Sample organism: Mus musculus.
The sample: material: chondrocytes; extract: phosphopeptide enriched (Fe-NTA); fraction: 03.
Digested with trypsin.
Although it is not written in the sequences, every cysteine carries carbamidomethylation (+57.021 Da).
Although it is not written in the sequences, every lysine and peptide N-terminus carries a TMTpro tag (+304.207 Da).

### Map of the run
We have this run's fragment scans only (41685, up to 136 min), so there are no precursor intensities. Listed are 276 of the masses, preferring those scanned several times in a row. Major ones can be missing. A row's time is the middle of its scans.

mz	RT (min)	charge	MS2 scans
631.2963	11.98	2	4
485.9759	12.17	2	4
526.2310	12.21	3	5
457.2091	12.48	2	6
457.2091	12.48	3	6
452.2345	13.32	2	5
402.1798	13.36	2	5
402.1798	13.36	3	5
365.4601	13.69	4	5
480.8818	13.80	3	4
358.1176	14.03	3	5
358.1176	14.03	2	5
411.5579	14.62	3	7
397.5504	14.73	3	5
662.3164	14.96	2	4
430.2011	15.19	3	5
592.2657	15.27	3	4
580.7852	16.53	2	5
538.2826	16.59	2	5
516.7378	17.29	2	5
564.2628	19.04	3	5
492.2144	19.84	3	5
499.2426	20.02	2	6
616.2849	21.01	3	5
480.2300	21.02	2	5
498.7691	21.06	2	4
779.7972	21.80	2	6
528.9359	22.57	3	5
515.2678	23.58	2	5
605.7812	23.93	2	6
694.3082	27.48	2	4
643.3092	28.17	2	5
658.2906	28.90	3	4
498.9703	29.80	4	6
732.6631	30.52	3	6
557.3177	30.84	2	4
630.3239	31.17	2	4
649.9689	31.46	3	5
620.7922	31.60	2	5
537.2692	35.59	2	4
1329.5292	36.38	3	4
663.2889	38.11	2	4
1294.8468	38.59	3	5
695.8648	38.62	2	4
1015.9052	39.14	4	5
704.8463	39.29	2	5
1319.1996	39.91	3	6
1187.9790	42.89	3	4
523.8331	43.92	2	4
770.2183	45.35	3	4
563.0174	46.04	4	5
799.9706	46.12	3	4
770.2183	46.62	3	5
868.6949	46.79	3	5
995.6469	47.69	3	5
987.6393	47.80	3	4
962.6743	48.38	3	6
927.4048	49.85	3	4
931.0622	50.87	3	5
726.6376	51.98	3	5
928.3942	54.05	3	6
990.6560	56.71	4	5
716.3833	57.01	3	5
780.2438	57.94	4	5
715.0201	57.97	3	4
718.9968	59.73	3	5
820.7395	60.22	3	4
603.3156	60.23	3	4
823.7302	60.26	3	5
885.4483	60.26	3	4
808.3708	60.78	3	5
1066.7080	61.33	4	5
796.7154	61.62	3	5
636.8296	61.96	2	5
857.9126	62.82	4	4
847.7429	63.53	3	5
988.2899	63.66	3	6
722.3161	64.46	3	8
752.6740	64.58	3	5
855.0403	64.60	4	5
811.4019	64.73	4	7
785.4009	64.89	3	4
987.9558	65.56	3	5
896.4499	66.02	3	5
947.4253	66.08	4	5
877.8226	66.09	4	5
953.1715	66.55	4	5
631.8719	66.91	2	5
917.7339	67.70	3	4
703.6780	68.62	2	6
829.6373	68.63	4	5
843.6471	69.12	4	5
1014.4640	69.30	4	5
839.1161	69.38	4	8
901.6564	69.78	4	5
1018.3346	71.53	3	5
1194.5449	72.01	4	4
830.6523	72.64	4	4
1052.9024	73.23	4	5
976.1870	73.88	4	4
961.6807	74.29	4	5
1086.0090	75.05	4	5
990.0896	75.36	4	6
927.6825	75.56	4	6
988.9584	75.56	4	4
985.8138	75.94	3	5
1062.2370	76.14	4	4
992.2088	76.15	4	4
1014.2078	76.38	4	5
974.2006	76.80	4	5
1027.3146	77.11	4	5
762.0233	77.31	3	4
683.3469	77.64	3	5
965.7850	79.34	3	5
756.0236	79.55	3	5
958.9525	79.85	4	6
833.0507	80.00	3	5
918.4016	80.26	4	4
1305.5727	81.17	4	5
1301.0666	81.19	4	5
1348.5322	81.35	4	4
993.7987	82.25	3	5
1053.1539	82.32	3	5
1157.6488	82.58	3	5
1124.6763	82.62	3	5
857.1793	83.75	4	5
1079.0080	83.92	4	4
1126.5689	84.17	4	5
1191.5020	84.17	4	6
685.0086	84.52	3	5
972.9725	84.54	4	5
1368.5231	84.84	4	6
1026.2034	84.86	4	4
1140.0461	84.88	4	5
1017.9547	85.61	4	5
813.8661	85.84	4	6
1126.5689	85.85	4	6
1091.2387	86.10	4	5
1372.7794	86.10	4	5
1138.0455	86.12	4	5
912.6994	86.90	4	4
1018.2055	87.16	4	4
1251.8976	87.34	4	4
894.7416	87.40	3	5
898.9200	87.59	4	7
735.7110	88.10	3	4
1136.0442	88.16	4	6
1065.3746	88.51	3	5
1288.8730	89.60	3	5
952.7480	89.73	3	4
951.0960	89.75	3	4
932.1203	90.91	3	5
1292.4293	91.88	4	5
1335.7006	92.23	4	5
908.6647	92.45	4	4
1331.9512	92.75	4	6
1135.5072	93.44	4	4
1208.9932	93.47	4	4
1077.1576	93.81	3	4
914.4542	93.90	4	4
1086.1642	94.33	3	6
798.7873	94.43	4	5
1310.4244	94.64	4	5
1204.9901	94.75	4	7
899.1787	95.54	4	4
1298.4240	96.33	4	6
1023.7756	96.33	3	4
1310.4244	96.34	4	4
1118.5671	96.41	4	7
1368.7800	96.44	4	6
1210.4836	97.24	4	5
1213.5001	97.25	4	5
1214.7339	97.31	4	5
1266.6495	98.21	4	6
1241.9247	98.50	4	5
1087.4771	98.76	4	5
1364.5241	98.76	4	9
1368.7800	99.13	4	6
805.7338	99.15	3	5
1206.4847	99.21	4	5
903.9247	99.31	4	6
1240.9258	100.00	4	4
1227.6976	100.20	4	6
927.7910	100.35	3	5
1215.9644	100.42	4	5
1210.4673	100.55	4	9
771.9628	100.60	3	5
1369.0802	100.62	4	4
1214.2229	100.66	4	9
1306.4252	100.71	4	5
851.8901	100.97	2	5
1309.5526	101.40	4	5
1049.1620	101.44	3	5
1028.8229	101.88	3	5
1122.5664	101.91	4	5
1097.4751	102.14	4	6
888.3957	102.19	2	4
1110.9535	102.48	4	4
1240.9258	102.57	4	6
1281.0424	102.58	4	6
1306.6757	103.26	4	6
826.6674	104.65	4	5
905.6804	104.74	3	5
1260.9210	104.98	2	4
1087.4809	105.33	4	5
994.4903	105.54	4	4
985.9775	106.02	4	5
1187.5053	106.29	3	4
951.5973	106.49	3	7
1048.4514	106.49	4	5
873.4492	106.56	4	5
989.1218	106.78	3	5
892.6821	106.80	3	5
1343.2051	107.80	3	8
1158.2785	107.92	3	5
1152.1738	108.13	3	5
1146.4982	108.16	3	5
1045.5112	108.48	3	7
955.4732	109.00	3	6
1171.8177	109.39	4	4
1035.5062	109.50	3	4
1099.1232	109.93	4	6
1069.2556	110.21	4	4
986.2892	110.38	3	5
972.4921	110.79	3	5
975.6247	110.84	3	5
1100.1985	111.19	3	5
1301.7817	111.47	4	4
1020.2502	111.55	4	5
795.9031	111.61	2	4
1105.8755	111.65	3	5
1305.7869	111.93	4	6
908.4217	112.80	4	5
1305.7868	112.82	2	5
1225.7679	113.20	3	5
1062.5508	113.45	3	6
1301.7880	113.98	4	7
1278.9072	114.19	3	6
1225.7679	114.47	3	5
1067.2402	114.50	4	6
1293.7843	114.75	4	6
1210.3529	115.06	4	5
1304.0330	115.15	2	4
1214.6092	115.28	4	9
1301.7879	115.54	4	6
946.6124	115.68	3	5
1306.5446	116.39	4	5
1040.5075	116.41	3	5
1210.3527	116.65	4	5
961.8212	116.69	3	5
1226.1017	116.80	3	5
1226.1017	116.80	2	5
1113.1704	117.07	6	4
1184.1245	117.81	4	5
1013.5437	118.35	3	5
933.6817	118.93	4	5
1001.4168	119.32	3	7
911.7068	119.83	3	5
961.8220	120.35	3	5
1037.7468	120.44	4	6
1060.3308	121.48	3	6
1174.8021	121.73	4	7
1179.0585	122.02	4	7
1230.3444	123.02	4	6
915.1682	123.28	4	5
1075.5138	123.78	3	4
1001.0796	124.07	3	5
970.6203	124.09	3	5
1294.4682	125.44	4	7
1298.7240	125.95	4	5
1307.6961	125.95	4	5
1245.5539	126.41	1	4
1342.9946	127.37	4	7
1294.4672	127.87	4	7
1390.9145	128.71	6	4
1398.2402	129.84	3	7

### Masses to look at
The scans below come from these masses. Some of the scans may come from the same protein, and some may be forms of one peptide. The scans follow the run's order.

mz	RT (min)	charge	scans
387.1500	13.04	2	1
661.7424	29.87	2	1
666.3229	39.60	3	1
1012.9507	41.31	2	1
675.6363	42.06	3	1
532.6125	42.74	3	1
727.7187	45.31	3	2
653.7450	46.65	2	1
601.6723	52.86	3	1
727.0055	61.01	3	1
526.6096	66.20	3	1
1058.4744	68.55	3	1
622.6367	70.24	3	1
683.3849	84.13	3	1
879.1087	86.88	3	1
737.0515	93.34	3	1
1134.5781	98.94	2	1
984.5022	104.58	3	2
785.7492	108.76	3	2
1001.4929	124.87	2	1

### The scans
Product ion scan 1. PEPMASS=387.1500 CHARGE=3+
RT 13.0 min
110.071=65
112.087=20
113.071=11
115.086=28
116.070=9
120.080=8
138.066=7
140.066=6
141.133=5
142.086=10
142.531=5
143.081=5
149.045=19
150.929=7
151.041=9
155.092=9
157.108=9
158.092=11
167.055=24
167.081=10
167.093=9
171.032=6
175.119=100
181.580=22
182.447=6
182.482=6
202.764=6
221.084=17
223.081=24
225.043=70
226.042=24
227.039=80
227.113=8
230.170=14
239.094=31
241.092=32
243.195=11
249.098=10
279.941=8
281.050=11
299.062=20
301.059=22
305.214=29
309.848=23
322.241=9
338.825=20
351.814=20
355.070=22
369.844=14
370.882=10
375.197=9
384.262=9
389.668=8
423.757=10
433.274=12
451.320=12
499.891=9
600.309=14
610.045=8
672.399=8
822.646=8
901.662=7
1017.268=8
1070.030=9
First choice: none found

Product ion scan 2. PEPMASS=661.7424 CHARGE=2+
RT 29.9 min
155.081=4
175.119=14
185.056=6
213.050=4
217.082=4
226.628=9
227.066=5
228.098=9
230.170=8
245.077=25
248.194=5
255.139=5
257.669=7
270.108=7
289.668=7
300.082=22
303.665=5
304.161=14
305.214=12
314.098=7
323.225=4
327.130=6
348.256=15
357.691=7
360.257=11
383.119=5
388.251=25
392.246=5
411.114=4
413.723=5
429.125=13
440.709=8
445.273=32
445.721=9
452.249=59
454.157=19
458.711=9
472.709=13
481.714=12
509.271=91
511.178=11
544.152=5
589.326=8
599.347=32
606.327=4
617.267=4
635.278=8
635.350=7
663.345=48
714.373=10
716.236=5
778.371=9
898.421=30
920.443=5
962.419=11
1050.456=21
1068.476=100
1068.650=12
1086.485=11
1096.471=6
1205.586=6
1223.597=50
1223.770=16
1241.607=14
First choice: M(ox)GPGDS(ph)DED (99%)
Protein: G-patch domain and KOW motifs-containing protein (Gpkow, Q56A08)
Labelled peaks:
m/z 245.077: y2-H2O
m/z 270.108: internal-PGD
m/z 305.214: cleaved tag
m/z 327.130: internal-GPGD
m/z 445.273: b2-CH4SO
m/z 452.249: b1
m/z 509.271: b2
m/z 599.347: b4-CH4SO
m/z 606.327: b3
m/z 635.350: a4
m/z 663.345: b4
m/z 714.373: b5-CH4SO
m/z 716.236: y7-H3PO4
m/z 778.371: b5
m/z 962.419: b7-H3PO4

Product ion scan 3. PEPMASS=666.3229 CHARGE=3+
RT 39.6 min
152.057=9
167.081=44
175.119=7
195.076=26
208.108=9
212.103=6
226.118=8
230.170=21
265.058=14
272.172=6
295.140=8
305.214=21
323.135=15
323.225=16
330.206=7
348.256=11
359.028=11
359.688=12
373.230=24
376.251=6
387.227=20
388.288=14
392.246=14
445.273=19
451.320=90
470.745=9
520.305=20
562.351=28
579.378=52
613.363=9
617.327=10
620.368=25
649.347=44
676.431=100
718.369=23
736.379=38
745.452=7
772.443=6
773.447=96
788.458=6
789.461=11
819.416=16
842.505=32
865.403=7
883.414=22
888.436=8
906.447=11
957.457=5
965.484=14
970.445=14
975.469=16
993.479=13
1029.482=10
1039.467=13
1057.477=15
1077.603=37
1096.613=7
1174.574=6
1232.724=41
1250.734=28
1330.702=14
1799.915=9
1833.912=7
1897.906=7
First choice: SQESM(ox)SSPS(ph)PQK (99%)
Protein: ubiquitinyl hydrolase 1 (Usp31, E9Q6Y8)
Labelled peaks:
m/z 226.118: internal-PQ
m/z 265.058: internal-PS(ph)
m/z 305.214: cleaved tag
m/z 330.206: y3-NH3++
m/z 373.230: y4-H3PO4++
m/z 392.246: b1
m/z 451.320: y1
m/z 470.745: y5++
m/z 520.305: b2
m/z 562.351: y2-NH3
m/z 579.378: y2
m/z 649.347: b3
m/z 676.431: y3
m/z 718.369: b4-H2O
m/z 736.379: b4
m/z 745.452: y4-H3PO4
m/z 819.416: b5-CH4SO
m/z 842.505: y5-H3PO4
m/z 865.403: b5-H2O
m/z 883.414: b5
m/z 906.447: b6-CH4SO
m/z 970.445: b6
m/z 993.479: b7-CH4SO
m/z 1029.482: a7
m/z 1039.467: b7-H2O
m/z 1057.477: b7

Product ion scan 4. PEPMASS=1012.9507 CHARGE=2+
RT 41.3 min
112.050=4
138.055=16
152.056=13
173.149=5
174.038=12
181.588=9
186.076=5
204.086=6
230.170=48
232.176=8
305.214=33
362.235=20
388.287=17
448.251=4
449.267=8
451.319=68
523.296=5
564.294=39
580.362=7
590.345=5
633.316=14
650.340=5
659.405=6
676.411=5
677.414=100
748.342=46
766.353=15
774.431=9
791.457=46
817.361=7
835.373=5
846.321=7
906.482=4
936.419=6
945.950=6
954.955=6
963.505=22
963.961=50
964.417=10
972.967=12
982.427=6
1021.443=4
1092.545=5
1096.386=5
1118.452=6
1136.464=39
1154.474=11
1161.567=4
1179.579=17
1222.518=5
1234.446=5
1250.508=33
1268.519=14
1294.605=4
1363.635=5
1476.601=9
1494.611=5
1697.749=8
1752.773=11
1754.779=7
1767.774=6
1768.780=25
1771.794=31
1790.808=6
First choice: GSDS(ph)DSEGDNPEK (98%)
Protein: Vacuolar protein sorting-associated protein 4A (Vps4a, Q8VEJ9)
Labelled peaks:
m/z 305.214: cleaved tag
m/z 362.235: b1
m/z 449.267: b2
m/z 451.319: y1
m/z 564.294: b3
m/z 580.362: y2
m/z 633.316: b4-H3PO4
m/z 659.405: y3-H2O
m/z 677.414: y3
m/z 748.342: b5-H3PO4
m/z 774.431: y4-NH3
m/z 791.457: y4
m/z 835.373: b6-H3PO4
m/z 846.321: b5
m/z 906.482: y5
m/z 963.505: y6
m/z 963.961: p-H3PO4++
m/z 964.417: b7-H3PO4
m/z 1021.443: b8-H3PO4
m/z 1092.545: y7
m/z 1136.464: b9-H3PO4
m/z 1161.567: y8-H2O
m/z 1179.579: y8
m/z 1234.446: b9
m/z 1250.508: b10-H3PO4
m/z 1294.605: y9
m/z 1363.635: y10-H3PO4
m/z 1476.601: b12-H3PO4

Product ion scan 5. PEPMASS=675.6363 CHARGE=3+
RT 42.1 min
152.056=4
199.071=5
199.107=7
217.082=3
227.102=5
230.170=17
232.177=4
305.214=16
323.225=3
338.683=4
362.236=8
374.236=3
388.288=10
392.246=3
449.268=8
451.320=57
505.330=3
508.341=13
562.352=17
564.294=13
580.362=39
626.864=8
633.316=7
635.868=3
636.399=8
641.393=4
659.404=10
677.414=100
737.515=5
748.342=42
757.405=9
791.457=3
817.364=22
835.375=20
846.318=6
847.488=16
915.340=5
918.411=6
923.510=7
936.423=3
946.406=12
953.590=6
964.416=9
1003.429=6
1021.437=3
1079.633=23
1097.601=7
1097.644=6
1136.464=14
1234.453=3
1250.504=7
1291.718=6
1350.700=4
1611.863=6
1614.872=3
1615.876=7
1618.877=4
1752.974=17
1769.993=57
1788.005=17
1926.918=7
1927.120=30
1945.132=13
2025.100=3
The same neutral mass as scan 4, at another charge. Shared peaks include scan 4's b2, b3, b5, b9, y1, y2, y3 and y4.
First choice: GSDS(ph)DSEGDNPEK (99%)
Protein: Vacuolar protein sorting-associated protein 4A (Vps4a, Q8VEJ9)
Labelled peaks:
m/z 199.071: internal-SE-H2O
m/z 199.107: internal-PE-CO
m/z 217.082: internal-SE
m/z 227.102: internal-PE
m/z 305.214: cleaved tag
m/z 362.236: b1
m/z 449.268: b2
m/z 451.320: y1
m/z 562.352: y2-H2O
m/z 564.294: b3
m/z 580.362: y2
m/z 633.316: b4-H3PO4
m/z 659.404: y3-H2O
m/z 677.414: y3
m/z 748.342: b5-H3PO4
m/z 791.457: y4
m/z 835.375: b6-H3PO4
m/z 846.318: b5
m/z 915.340: b6-H2O
m/z 964.416: b7-H3PO4
m/z 1021.437: b8-H3PO4
m/z 1136.464: b9-H3PO4
m/z 1234.453: b9
m/z 1250.504: b10-H3PO4

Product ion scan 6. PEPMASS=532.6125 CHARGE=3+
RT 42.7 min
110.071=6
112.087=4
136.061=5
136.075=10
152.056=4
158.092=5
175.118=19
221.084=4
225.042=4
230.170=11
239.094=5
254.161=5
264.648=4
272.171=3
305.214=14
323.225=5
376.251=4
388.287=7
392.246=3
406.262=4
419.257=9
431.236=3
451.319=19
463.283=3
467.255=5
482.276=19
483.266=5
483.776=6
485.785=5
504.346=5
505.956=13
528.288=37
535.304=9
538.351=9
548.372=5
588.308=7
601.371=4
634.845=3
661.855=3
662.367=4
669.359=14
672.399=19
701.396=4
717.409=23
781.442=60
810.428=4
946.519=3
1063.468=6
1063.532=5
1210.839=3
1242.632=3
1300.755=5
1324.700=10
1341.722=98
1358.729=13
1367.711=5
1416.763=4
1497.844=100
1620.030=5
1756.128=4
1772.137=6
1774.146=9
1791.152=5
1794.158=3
First choice: TELS(ph)PRPGAAGR (99%)
Protein: Isoform 2 of Translation initiation factor eIF2B subunit delta (Eif2b4, Q61749-2) (or a close relative)
Labelled peaks:
m/z 112.087: imm(R-NH3)
m/z 158.092: y1-NH3
m/z 175.118: y1
m/z 264.648: y6++
m/z 305.214: cleaved tag
m/z 406.262: b1
m/z 431.236: y5
m/z 482.276: y10-H3PO4++
m/z 485.785: b6-H3PO4++
m/z 528.288: y6
m/z 535.304: b2
m/z 662.367: b11-H3PO4++
m/z 717.409: b4-H3PO4
m/z 781.442: y8

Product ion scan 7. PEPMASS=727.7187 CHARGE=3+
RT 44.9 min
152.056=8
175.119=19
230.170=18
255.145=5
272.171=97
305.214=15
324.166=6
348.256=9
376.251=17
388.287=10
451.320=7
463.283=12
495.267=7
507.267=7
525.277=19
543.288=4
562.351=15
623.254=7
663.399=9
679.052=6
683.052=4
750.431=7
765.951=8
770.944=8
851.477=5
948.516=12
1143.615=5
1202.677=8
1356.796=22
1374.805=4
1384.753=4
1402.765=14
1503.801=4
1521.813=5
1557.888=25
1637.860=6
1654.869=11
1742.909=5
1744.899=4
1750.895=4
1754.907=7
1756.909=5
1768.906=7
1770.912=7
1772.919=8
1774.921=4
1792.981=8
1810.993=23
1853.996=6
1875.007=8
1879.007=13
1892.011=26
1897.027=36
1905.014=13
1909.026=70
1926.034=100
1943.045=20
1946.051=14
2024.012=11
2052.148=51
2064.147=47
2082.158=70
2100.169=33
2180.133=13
First choice: ASVTSTSTSKPSS(ph)PR (60%); else ASVTSTSTS(ph)KPSSPR (15%); else ASVTSTS(ph)TSKPSSPR (15%); else ASVTSTST(ph)SKPSSPR (10%)
The fragments leave the site open.
Protein: ubiquitinyl hydrolase 1 (Usp31, E9Q6Y8)
Labelled peaks (first sequence):
m/z 175.119: y1
m/z 255.145: y2-NH3
m/z 272.171: y2
m/z 305.214: cleaved tag
m/z 348.256: a1
m/z 376.251: b1
m/z 463.283: b2
m/z 525.277: y5-H3PO4
m/z 562.351: b3
m/z 623.254: y5
m/z 663.399: b4
m/z 750.431: b5
m/z 770.944: b10-H2O++
m/z 851.477: b6
m/z 1521.813: y12-H3PO4

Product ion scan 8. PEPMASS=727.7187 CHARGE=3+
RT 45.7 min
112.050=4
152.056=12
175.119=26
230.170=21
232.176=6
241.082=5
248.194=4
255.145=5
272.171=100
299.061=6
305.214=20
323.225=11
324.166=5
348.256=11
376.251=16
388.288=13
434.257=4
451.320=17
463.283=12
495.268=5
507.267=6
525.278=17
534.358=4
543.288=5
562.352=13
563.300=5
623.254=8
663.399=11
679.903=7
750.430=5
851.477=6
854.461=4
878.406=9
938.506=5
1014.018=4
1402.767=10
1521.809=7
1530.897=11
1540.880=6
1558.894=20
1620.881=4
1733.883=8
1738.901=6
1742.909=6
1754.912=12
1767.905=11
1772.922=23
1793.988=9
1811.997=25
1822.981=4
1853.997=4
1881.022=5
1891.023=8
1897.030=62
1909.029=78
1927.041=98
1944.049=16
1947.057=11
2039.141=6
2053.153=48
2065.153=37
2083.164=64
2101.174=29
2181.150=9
First choice: ASVTSTSTSKPSS(ph)PR (95%)
Protein: ubiquitinyl hydrolase 1 (Usp31, E9Q6Y8)
Labelled peaks:
m/z 175.119: y1
m/z 255.145: y2-NH3
m/z 272.171: y2
m/z 305.214: cleaved tag
m/z 348.256: a1
m/z 376.251: b1
m/z 463.283: b2
m/z 525.278: y5-H3PO4
m/z 534.358: a3
m/z 562.352: b3
m/z 623.254: y5
m/z 663.399: b4
m/z 750.430: b5
m/z 851.477: b6
m/z 854.461: y14-H3PO4++
m/z 938.506: b7
m/z 1521.809: y12-H3PO4
m/z 1530.897: a10
m/z 1540.880: b10-H2O
m/z 1558.894: b10
m/z 1620.881: y13-H3PO4
m/z 1811.997: b13-H3PO4
m/z 2181.150: p

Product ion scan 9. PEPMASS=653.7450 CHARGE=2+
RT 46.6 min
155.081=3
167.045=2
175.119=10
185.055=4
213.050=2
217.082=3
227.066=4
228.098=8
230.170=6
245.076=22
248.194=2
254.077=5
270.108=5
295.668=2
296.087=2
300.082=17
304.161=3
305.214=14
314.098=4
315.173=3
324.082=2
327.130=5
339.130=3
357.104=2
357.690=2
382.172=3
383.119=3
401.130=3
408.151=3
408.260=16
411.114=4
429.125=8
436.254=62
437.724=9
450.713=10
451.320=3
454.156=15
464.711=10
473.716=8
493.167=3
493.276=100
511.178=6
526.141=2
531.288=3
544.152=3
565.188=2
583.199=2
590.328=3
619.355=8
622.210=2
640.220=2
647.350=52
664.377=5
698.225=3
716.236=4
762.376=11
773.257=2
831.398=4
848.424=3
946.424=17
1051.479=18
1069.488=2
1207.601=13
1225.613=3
Against scan 2, the neutral mass is about 15.99 Da lighter. Shifted by that mass: scan 2's b1 to 436.254, b2 to 493.276, b3 to 590.328, b4 to 647.350, b5 to 762.376.
First choice: MGPGDS(ph)DED (99%)
Protein: G-patch domain and KOW motifs-containing protein (Gpkow, Q56A08)
Labelled peaks:
m/z 155.081: internal-GP
m/z 245.076: y2-H2O
m/z 270.108: internal-PGD
m/z 305.214: cleaved tag
m/z 327.130: internal-GPGD
m/z 408.260: a1
m/z 436.254: b1
m/z 493.276: b2
m/z 590.328: b3
m/z 619.355: a4
m/z 647.350: b4
m/z 716.236: y7-H3PO4
m/z 762.376: b5
m/z 773.257: y8-H3PO4
m/z 831.398: b6-H3PO4
m/z 946.424: b7-H3PO4

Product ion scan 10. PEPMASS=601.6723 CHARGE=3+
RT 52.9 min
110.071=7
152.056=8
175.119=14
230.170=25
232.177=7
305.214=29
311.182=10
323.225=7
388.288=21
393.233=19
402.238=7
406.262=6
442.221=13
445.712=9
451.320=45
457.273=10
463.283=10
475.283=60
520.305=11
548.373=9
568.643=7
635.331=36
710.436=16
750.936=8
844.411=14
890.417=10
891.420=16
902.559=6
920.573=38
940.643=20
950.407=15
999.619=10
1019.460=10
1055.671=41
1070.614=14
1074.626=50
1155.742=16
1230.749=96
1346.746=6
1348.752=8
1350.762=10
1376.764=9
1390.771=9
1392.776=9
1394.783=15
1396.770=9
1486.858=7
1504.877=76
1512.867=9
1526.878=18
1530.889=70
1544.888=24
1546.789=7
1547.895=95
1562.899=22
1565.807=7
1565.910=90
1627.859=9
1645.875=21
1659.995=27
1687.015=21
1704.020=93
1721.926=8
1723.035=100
First choice: TS(ph)PGRPLGTTK (99%)
Protein: UPF0461 protein C5orf24 homolog (Q80X32)
Labelled peaks:
m/z 305.214: cleaved tag
m/z 393.233: b5-H3PO4++
m/z 406.262: b1
m/z 442.221: b5++
m/z 451.320: y1
m/z 475.283: b2-H3PO4
m/z 710.436: y4
m/z 902.559: y6-H2O
m/z 920.573: y6
m/z 1230.749: y9

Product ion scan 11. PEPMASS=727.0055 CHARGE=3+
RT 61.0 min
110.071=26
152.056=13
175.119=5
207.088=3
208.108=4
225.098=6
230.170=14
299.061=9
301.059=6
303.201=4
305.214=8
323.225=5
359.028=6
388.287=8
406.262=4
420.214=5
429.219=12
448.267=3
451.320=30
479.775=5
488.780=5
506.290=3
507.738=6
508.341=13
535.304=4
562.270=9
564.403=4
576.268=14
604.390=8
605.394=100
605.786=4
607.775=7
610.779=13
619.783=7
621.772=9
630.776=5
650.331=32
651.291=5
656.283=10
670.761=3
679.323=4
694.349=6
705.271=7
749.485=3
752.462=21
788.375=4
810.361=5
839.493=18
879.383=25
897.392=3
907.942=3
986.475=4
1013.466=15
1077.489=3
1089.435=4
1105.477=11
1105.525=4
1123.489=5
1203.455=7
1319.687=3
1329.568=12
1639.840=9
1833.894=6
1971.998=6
First choice: TEDCS(ph)PEHSFPGK (99%)
Protein: Histone-lysine N-methyltransferase KMT5B (Kmt5b, Q3U8K7)
Labelled peaks:
m/z 110.071: imm(H)
m/z 207.088: internal-HS-H2O
m/z 225.098: internal-HS
m/z 303.201: y3++
m/z 305.214: cleaved tag
m/z 406.262: b1
m/z 451.320: y1
m/z 479.775: y6-H2O++
m/z 488.780: y6++
m/z 508.341: y2
m/z 535.304: b2
m/z 605.394: y3
m/z 621.772: b8-H3PO4++
m/z 650.331: b3
m/z 670.761: b8++
m/z 694.349: p-H3PO4+++
m/z 705.271: b9-H2O++
m/z 752.462: y4
m/z 810.361: b4
m/z 839.493: y5
m/z 879.383: b5-H3PO4
m/z 1105.477: b7-H3PO4
m/z 1203.455: b7
m/z 1329.568: b9-H3PO4

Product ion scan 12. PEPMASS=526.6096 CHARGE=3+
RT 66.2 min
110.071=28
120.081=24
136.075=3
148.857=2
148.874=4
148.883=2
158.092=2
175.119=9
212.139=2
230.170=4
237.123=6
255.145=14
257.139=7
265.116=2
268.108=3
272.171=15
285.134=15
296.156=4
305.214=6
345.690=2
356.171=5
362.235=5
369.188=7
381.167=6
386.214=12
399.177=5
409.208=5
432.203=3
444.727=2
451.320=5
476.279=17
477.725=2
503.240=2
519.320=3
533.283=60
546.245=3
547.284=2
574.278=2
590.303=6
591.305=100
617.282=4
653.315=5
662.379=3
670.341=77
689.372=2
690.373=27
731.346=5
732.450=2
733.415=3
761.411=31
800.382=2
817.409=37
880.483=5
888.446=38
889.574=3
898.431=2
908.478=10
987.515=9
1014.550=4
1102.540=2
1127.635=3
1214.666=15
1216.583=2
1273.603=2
First choice: GNDVAFHFNPR (99%)
Protein: Galectin-3 (Lgals3, P16110)
Labelled peaks:
m/z 110.071: imm(H)
m/z 120.081: imm(F)
m/z 158.092: y1-NH3
m/z 175.119: y1
m/z 255.145: y2-NH3
m/z 257.139: internal-FH-CO
m/z 272.171: y2
m/z 285.134: internal-FH
m/z 305.214: cleaved tag
m/z 356.171: internal-AFH
m/z 362.235: b1
m/z 369.188: y3-NH3
m/z 386.214: y3
m/z 399.177: internal-HFN
m/z 409.208: y6++
m/z 432.203: internal-FHF
m/z 444.727: y7++
m/z 476.279: b2
m/z 503.240: internal-AFHF
m/z 533.283: y4
m/z 546.245: internal-FHFN
m/z 574.278: b3-NH3
m/z 591.305: b3
m/z 653.315: y5-NH3
m/z 662.379: a4
m/z 670.341: y5
m/z 690.373: b4
m/z 733.415: a5
m/z 761.411: b5
m/z 800.382: y6-NH3
m/z 817.409: y6
m/z 880.483: a6
m/z 888.446: y7
m/z 908.478: b6
m/z 987.515: y8
m/z 1102.540: y9
m/z 1216.583: y10

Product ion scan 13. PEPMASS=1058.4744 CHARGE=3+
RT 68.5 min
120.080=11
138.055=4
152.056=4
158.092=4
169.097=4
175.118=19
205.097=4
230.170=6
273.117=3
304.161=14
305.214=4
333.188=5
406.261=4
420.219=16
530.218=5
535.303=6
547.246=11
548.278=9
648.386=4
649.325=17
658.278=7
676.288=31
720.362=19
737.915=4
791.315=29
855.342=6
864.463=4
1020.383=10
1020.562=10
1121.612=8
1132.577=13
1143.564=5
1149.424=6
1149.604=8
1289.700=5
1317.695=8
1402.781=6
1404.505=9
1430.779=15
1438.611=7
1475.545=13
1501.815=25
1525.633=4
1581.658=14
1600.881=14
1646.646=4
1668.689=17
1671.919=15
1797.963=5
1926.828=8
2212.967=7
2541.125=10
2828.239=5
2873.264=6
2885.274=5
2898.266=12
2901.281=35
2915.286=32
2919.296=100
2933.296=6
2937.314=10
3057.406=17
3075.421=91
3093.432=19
First choice: TELSEREPALAVAGS(ph)EENDDENEER (99%)
Protein: Peptidylprolyl isomerase domain and WD repeat-containing protein 1 (Ppwd1, Q8CEC6)
Labelled peaks:
m/z 158.092: y1-NH3
m/z 169.097: internal-PA
m/z 175.118: y1
m/z 304.161: y2
m/z 305.214: cleaved tag
m/z 406.261: b1
m/z 530.218: y4-NH3
m/z 535.303: b2
m/z 547.246: y4
m/z 648.386: b3
m/z 658.278: y5-H2O
m/z 676.288: y5
m/z 791.315: y6
m/z 864.463: b5
m/z 1020.383: y8
m/z 1020.562: b6
m/z 1121.612: a7
m/z 1132.577: b7-NH3
m/z 1149.424: y9
m/z 1149.604: b7
m/z 1289.700: a9
m/z 1317.695: b9
m/z 1402.781: a10
m/z 1404.505: y12-H3PO4
m/z 1430.779: b10
m/z 1475.545: y13-H3PO4
m/z 1501.815: b11
m/z 1600.881: b12
m/z 1671.919: b13
m/z 1797.963: b15-H3PO4
m/z 1926.828: y18-H3PO4
m/z 2541.125: y23-H3PO4

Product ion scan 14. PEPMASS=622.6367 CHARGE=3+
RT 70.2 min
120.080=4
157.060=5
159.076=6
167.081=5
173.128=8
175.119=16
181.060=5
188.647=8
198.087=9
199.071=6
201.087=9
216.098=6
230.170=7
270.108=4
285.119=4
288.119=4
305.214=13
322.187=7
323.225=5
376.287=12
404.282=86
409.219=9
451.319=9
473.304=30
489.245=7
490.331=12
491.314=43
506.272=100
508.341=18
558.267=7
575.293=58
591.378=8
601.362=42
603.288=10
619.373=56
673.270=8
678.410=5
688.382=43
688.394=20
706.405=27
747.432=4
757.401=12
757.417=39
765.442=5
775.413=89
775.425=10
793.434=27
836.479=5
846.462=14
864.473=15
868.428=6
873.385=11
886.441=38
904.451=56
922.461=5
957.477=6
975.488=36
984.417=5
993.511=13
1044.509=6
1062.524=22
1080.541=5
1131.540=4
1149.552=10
First choice: VSQSSAESLS(ph)PSFR (99%)
Protein: Inactive tyrosine-protein kinase PRAG1 (Prag1, Q571I4)
Labelled peaks:
m/z 120.080: imm(F)
m/z 159.076: internal-SA
m/z 175.119: y1
m/z 198.087: internal-SQ-H2O
m/z 201.087: internal-AE
m/z 216.098: internal-SQ
m/z 270.108: internal-SAE-H2O
m/z 288.119: internal-SAE
m/z 305.214: cleaved tag
m/z 322.187: y2
m/z 376.287: a1
m/z 404.282: b1
m/z 409.219: y3
m/z 473.304: b2-H2O
m/z 489.245: y4-NH3
m/z 491.314: b2
m/z 506.272: y4
m/z 575.293: y5-H3PO4
m/z 591.378: a3
m/z 601.362: b3-H2O
m/z 619.373: b3
m/z 673.270: y5
m/z 678.410: a4
m/z 688.382: y6-H3PO4
m/z 688.394: b4-H2O
m/z 706.405: b4
m/z 765.442: a5
m/z 775.413: y7-H3PO4
m/z 775.425: b5-H2O
m/z 793.434: b5
m/z 836.479: a6
m/z 846.462: b6-H2O
m/z 864.473: b6
m/z 873.385: y7
m/z 904.451: y8-H3PO4
m/z 984.417: y8-H2O
m/z 993.511: b7
m/z 1080.541: b8
m/z 1149.552: y11-H3PO4

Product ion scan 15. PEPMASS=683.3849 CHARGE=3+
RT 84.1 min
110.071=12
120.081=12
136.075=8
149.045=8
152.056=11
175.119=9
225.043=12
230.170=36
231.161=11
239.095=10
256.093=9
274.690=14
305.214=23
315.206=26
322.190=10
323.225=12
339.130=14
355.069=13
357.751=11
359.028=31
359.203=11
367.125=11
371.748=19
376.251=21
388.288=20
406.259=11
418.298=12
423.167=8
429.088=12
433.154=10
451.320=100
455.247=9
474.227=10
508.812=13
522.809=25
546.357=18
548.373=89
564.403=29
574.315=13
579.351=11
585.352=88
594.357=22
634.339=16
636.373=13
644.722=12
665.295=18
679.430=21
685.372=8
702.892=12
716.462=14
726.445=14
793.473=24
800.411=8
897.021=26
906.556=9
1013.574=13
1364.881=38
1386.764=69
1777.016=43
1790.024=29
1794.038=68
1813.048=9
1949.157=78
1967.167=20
First choice: RVS(ph)LSSQLNDIK (98%)
Protein: ATPase family AAA domain-containing protein 5 (Atad5, Q4QY64)
Labelled peaks:
m/z 231.161: b1++
m/z 305.214: cleaved tag
m/z 315.206: b3-H3PO4++
m/z 371.748: b4-H3PO4++
m/z 451.320: y1
m/z 455.247: b5-H2O++
m/z 522.809: b7-H3PO4++
m/z 564.403: y2
m/z 579.351: b8-H3PO4++
m/z 636.373: b9-H3PO4++
m/z 679.430: y3
m/z 793.473: y4
m/z 906.556: y5
m/z 1386.764: b10-H3PO4

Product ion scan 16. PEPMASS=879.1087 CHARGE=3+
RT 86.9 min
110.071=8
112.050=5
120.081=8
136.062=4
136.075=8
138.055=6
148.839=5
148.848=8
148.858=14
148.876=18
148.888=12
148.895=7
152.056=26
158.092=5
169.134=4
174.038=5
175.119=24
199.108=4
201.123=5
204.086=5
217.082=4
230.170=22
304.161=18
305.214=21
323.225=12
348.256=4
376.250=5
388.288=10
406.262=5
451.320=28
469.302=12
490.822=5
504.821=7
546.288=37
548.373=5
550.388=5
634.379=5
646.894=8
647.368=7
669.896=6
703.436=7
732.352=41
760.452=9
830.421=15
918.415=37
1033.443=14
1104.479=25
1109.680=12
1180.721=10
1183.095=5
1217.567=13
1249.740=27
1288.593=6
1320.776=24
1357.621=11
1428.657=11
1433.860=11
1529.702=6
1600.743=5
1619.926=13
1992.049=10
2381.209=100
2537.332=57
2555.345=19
First choice: KAEATAS(ph)ALADADADLEER (98%)
Protein: Charged multivesicular body protein 2a (Chmp2a, Q9DB34)
Labelled peaks:
m/z 158.092: y1-NH3
m/z 175.119: y1
m/z 304.161: y2
m/z 305.214: cleaved tag
m/z 469.302: b3++
m/z 504.821: b4++
m/z 546.288: y4
m/z 732.352: y6
m/z 918.415: y8
m/z 1033.443: y9
m/z 1104.479: y10
m/z 1109.680: b5
m/z 1180.721: b6
m/z 1217.567: y11
m/z 1249.740: b7-H3PO4
m/z 1288.593: y12
m/z 1320.776: b8-H3PO4
m/z 1357.621: y13-H3PO4
m/z 1428.657: y14-H3PO4
m/z 1433.860: b9-H3PO4
m/z 1529.702: y15-H3PO4
m/z 1600.743: y16-H3PO4
m/z 1619.926: b11-H3PO4
m/z 1992.049: b15-H3PO4

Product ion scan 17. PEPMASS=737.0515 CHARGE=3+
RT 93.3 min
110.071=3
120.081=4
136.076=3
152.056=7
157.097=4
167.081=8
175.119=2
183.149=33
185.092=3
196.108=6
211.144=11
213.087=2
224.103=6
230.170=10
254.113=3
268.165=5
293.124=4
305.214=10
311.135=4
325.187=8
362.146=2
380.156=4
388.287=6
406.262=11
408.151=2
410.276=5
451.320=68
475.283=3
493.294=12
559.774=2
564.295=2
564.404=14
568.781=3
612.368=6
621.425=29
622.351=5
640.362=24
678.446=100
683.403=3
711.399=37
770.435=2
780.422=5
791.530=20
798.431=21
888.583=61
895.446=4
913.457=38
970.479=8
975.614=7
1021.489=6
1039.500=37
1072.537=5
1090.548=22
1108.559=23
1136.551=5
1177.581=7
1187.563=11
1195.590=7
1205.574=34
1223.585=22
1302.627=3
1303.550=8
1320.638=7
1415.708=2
First choice: TSFASDGS(ph)PSPLGGIK (99%)
Protein: 5'-3' exoribonuclease 2 (Xrn2, Q9DBR1)
Labelled peaks:
m/z 120.081: imm(F)
m/z 157.097: internal-PS-CO
m/z 167.081: internal-PS-H2O
m/z 183.149: internal-PL-CO
m/z 185.092: internal-PS
m/z 211.144: internal-PL
m/z 268.165: internal-PLG
m/z 305.214: cleaved tag
m/z 325.187: internal-PLGG
m/z 406.262: b1
m/z 451.320: y1
m/z 475.283: b2-H2O
m/z 493.294: b2
m/z 564.404: y2
m/z 612.368: a3
m/z 621.425: y3
m/z 622.351: b3-H2O
m/z 640.362: b3
m/z 678.446: y4
m/z 683.403: a4
m/z 711.399: b4
m/z 770.435: a5
m/z 780.422: b5-H2O
m/z 791.530: y5
m/z 798.431: b5
m/z 888.583: y6
m/z 895.446: b6-H2O
m/z 913.457: b6
m/z 970.479: b7
m/z 975.614: y7
m/z 1039.500: b8-H3PO4
m/z 1136.551: b9-H3PO4
m/z 1223.585: b10-H3PO4
m/z 1303.550: b10-H2O
m/z 1320.638: b11-H3PO4

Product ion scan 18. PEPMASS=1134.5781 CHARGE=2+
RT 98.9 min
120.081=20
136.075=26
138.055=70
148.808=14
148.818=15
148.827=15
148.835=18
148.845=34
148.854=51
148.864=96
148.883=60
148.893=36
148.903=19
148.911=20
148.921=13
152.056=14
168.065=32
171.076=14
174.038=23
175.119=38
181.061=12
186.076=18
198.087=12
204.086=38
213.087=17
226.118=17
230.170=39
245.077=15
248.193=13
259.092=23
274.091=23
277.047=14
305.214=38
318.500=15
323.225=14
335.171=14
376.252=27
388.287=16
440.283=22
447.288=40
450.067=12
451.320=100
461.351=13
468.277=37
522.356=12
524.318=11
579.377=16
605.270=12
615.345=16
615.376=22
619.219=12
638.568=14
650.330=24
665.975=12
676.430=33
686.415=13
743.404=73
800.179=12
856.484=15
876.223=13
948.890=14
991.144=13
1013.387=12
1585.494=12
First choice: none found

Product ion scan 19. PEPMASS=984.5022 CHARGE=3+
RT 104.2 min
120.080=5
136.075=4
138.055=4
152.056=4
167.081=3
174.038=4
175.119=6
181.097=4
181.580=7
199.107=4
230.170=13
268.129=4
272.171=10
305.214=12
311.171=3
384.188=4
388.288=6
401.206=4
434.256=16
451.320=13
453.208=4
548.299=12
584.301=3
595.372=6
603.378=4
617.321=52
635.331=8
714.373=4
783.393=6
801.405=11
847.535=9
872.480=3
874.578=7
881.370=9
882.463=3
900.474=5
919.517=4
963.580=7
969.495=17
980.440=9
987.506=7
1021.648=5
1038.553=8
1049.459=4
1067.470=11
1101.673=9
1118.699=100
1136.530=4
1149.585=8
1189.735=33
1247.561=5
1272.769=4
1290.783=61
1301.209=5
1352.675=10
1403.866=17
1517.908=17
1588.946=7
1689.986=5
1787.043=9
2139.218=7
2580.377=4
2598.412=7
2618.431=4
First choice: ENS(ph)PSVS(ph)PTANITAPFGLKPR (85%); else ENSPS(ph)VS(ph)PTANITAPFGLKPR (10%)
The fragments leave the site open.
Protein: Leucine-rich repeat and calponin homology domain-containing protein 1 (Lrch1, P62046)
Labelled peaks (first sequence):
m/z 120.080: imm(F)
m/z 175.119: y1
m/z 181.097: internal-PT-H2O
m/z 199.107: internal-PT
m/z 272.171: y2
m/z 305.214: cleaved tag
m/z 384.188: internal-PTAN
m/z 434.256: b1
m/z 548.299: b2
m/z 595.372: y8++
m/z 617.321: b3-H3PO4
m/z 714.373: b4-H3PO4
m/z 801.405: b5-H3PO4
m/z 847.535: internal-PFGLK
m/z 874.578: y5
m/z 881.370: b5-H2O
m/z 900.474: b6-H3PO4
m/z 980.440: b6-H2O
m/z 1021.648: y6
m/z 1067.470: b7-H3PO4
m/z 1101.673: y7-NH3
m/z 1118.699: y7
m/z 1189.735: y8
m/z 1272.769: y9-H2O
m/z 1290.783: y9
m/z 1403.866: y10
m/z 1517.908: y11
m/z 1588.946: y12
m/z 1689.986: y13
m/z 1787.043: y14
m/z 2139.218: y18-H3PO4

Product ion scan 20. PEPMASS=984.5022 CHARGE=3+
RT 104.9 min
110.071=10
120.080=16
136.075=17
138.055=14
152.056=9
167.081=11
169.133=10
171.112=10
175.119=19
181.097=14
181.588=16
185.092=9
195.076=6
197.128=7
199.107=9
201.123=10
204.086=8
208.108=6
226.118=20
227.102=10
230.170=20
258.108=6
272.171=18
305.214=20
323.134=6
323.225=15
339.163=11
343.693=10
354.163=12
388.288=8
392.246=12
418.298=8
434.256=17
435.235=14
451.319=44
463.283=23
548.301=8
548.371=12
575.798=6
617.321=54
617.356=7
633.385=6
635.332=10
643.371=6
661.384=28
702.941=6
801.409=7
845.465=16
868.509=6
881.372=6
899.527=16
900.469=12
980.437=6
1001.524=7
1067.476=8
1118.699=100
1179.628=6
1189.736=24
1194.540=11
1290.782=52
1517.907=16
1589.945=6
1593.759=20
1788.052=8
The same precursor as scan 19. Shared peaks include that scan's b1, b2, y1, y2, y7, y8, y9 and y11.
First choice: ENS(ph)PSVS(ph)PTANITAPFGLKPR (70%); else ENSPS(ph)VS(ph)PTANITAPFGLKPR (25%)
The fragments leave the site open.
Protein: Leucine-rich repeat and calponin homology domain-containing protein 1 (Lrch1, P62046)
Labelled peaks (first sequence):
m/z 120.080: imm(F)
m/z 175.119: y1
m/z 272.171: y2
m/z 305.214: cleaved tag
m/z 434.256: b1
m/z 548.301: b2
m/z 617.321: b3-H3PO4
m/z 801.409: b5-H3PO4
m/z 881.372: b5-H2O
m/z 900.469: b6-H3PO4
m/z 980.437: b6-H2O
m/z 1067.476: b7-H3PO4
m/z 1118.699: y7
m/z 1189.736: y8
m/z 1290.782: y9
m/z 1517.907: y11

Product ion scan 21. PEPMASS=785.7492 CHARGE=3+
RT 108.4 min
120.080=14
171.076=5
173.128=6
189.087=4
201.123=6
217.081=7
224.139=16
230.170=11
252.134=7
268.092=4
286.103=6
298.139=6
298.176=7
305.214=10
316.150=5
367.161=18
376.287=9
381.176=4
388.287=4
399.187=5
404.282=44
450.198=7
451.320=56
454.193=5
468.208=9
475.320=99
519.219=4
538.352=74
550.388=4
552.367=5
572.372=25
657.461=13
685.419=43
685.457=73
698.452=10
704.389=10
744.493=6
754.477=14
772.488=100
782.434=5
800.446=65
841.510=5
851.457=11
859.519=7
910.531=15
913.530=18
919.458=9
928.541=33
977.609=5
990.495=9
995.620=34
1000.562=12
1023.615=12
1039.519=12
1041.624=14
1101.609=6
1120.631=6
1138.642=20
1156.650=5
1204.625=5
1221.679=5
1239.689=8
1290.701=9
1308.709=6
First choice: VAPLSSS(ph)LDTSLDFSK (95%)
Protein: UV radiation resistance-associated protein (Uvrag, Q8K245)
Labelled peaks:
m/z 120.080: imm(F)
m/z 171.076: internal-TS-H2O
m/z 173.128: internal-LS-CO
m/z 189.087: internal-TS
m/z 201.123: internal-LS
m/z 217.081: internal-DT
m/z 298.139: internal-SLD-H2O
m/z 298.176: internal-PLS
m/z 305.214: cleaved tag
m/z 316.150: internal-SLD
m/z 376.287: a1
m/z 404.282: b1
m/z 451.320: y1
m/z 475.320: b2
m/z 538.352: y2
m/z 572.372: b3
m/z 657.461: a4
m/z 685.419: y3
m/z 685.457: b4
m/z 744.493: a5
m/z 754.477: b5-H2O
m/z 772.488: b5
m/z 782.434: y4-H2O
m/z 800.446: y4
m/z 841.510: b6-H2O
m/z 859.519: b6
m/z 913.530: y5
m/z 928.541: b7-H3PO4
m/z 1000.562: y6
m/z 1041.624: b8-H3PO4
m/z 1101.609: y7
m/z 1156.650: b9-H3PO4

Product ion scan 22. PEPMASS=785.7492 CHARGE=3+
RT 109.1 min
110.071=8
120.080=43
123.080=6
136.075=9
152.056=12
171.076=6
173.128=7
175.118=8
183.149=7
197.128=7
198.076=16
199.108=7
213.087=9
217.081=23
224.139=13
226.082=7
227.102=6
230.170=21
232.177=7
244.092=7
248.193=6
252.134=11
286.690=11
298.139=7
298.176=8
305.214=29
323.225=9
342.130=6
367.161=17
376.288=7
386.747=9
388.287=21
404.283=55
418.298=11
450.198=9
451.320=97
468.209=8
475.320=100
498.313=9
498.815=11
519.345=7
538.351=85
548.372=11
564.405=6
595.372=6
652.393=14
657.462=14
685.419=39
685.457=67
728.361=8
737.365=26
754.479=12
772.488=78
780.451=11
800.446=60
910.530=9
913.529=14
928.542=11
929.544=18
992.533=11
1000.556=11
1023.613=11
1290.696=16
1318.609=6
Same precursor as scan 21. Recurring here: that scan's b4, b5, y1, y2, y3, y4, y5 and y6.
First choice: VAPLSSS(ph)LDTSLDFSK (60%); else VAPLSS(ph)SLDTSLDFSK (35%)
The fragments leave the site open.
Protein: UV radiation resistance-associated protein (Uvrag, Q8K245)
Labelled peaks (first sequence):
m/z 120.080: imm(F)
m/z 217.081: internal-DT
m/z 298.176: internal-PLS
m/z 305.214: cleaved tag
m/z 376.288: a1
m/z 404.283: b1
m/z 451.320: y1
m/z 475.320: b2
m/z 538.351: y2
m/z 657.462: a4
m/z 685.419: y3
m/z 685.457: b4
m/z 754.479: b5-H2O
m/z 772.488: b5
m/z 800.446: y4
m/z 913.529: y5
m/z 928.542: b7-H3PO4
m/z 1000.556: y6

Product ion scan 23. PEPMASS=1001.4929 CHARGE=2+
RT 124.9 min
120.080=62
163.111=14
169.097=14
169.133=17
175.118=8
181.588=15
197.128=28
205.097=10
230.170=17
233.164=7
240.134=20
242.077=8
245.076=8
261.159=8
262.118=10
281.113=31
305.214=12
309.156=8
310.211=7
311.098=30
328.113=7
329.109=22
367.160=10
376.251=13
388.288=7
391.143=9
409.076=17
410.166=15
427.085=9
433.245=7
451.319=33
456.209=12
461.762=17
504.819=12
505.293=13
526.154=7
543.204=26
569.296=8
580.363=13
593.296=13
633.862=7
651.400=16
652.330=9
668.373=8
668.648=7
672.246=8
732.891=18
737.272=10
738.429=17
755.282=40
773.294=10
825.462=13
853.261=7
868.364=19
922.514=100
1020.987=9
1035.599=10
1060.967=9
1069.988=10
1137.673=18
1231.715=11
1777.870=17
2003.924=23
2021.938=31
First choice: CMQY(ph)LDRAEK (40%)
Protein: Vacuolar protein sorting-associated protein 4A (Vps4a, Q8VEJ9), if the peptide is right
Labelled peaks:
m/z 305.214: cleaved tag
m/z 451.319: y1
m/z 461.762: y5++
m/z 580.363: y2
m/z 651.400: y3
m/z 922.514: y5
m/z 1035.599: y6

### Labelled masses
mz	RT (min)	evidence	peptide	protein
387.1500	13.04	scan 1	unknown	-
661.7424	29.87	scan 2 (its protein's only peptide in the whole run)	M(ox)GPGDS(ph)DED	Gpkow (rests on one peptide)
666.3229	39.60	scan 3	SQESM(ox)SSPS(ph)PQK	Usp31
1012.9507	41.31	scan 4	GSDS(ph)DSEGDNPEK	Vps4a
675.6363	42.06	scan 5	GSDS(ph)DSEGDNPEK	Vps4a
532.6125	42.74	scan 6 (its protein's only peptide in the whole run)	TELS(ph)PRPGAAGR	Eif2b4 (or a close relative) (rests on one peptide)
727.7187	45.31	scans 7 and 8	ASVTSTSTSKPSS(ph)PR	Usp31
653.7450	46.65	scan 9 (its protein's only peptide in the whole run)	MGPGDS(ph)DED	Gpkow (rests on one peptide)
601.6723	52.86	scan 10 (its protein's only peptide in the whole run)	TS(ph)PGRPLGTTK	UPF0461 protein C5orf24 homolog (Q80X32) (rests on one peptide)
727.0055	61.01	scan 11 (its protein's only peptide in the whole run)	TEDCS(ph)PEHSFPGK	Kmt5b (rests on one peptide)
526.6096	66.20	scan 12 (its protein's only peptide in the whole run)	GNDVAFHFNPR	Lgals3 (rests on one peptide)
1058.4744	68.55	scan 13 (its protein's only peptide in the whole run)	TELSEREPALAVAGS(ph)EENDDENEER	Ppwd1 (rests on one peptide)
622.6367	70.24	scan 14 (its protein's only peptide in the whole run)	VSQSSAESLS(ph)PSFR	Prag1 (rests on one peptide)
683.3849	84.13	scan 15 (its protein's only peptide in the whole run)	RVS(ph)LSSQLNDIK	Atad5 (rests on one peptide)
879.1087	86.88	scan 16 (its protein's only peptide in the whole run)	KAEATAS(ph)ALADADADLEER	Chmp2a (rests on one peptide)
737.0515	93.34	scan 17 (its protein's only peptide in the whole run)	TSFASDGS(ph)PSPLGGIK	Xrn2 (rests on one peptide)
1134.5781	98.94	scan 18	unknown	-
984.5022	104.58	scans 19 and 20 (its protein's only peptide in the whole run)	ENS(ph)PSVS(ph)PTANITAPFGLKPR (site uncertain)	Lrch1 (rests on one peptide)
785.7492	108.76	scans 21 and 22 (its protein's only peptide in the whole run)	VAPLSSS(ph)LDTSLDFSK	Uvrag (rests on one peptide)
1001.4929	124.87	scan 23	CMQY(ph)LDRAEK (only a guess)	Vps4a, if the peptide is right

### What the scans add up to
- Scans 3, 7 and 8: 2 peptides of ubiquitinyl hydrolase 1 (Usp31, E9Q6Y8). These scans cover residues 1095-1106 and 1160-1174 of its 1344 residues.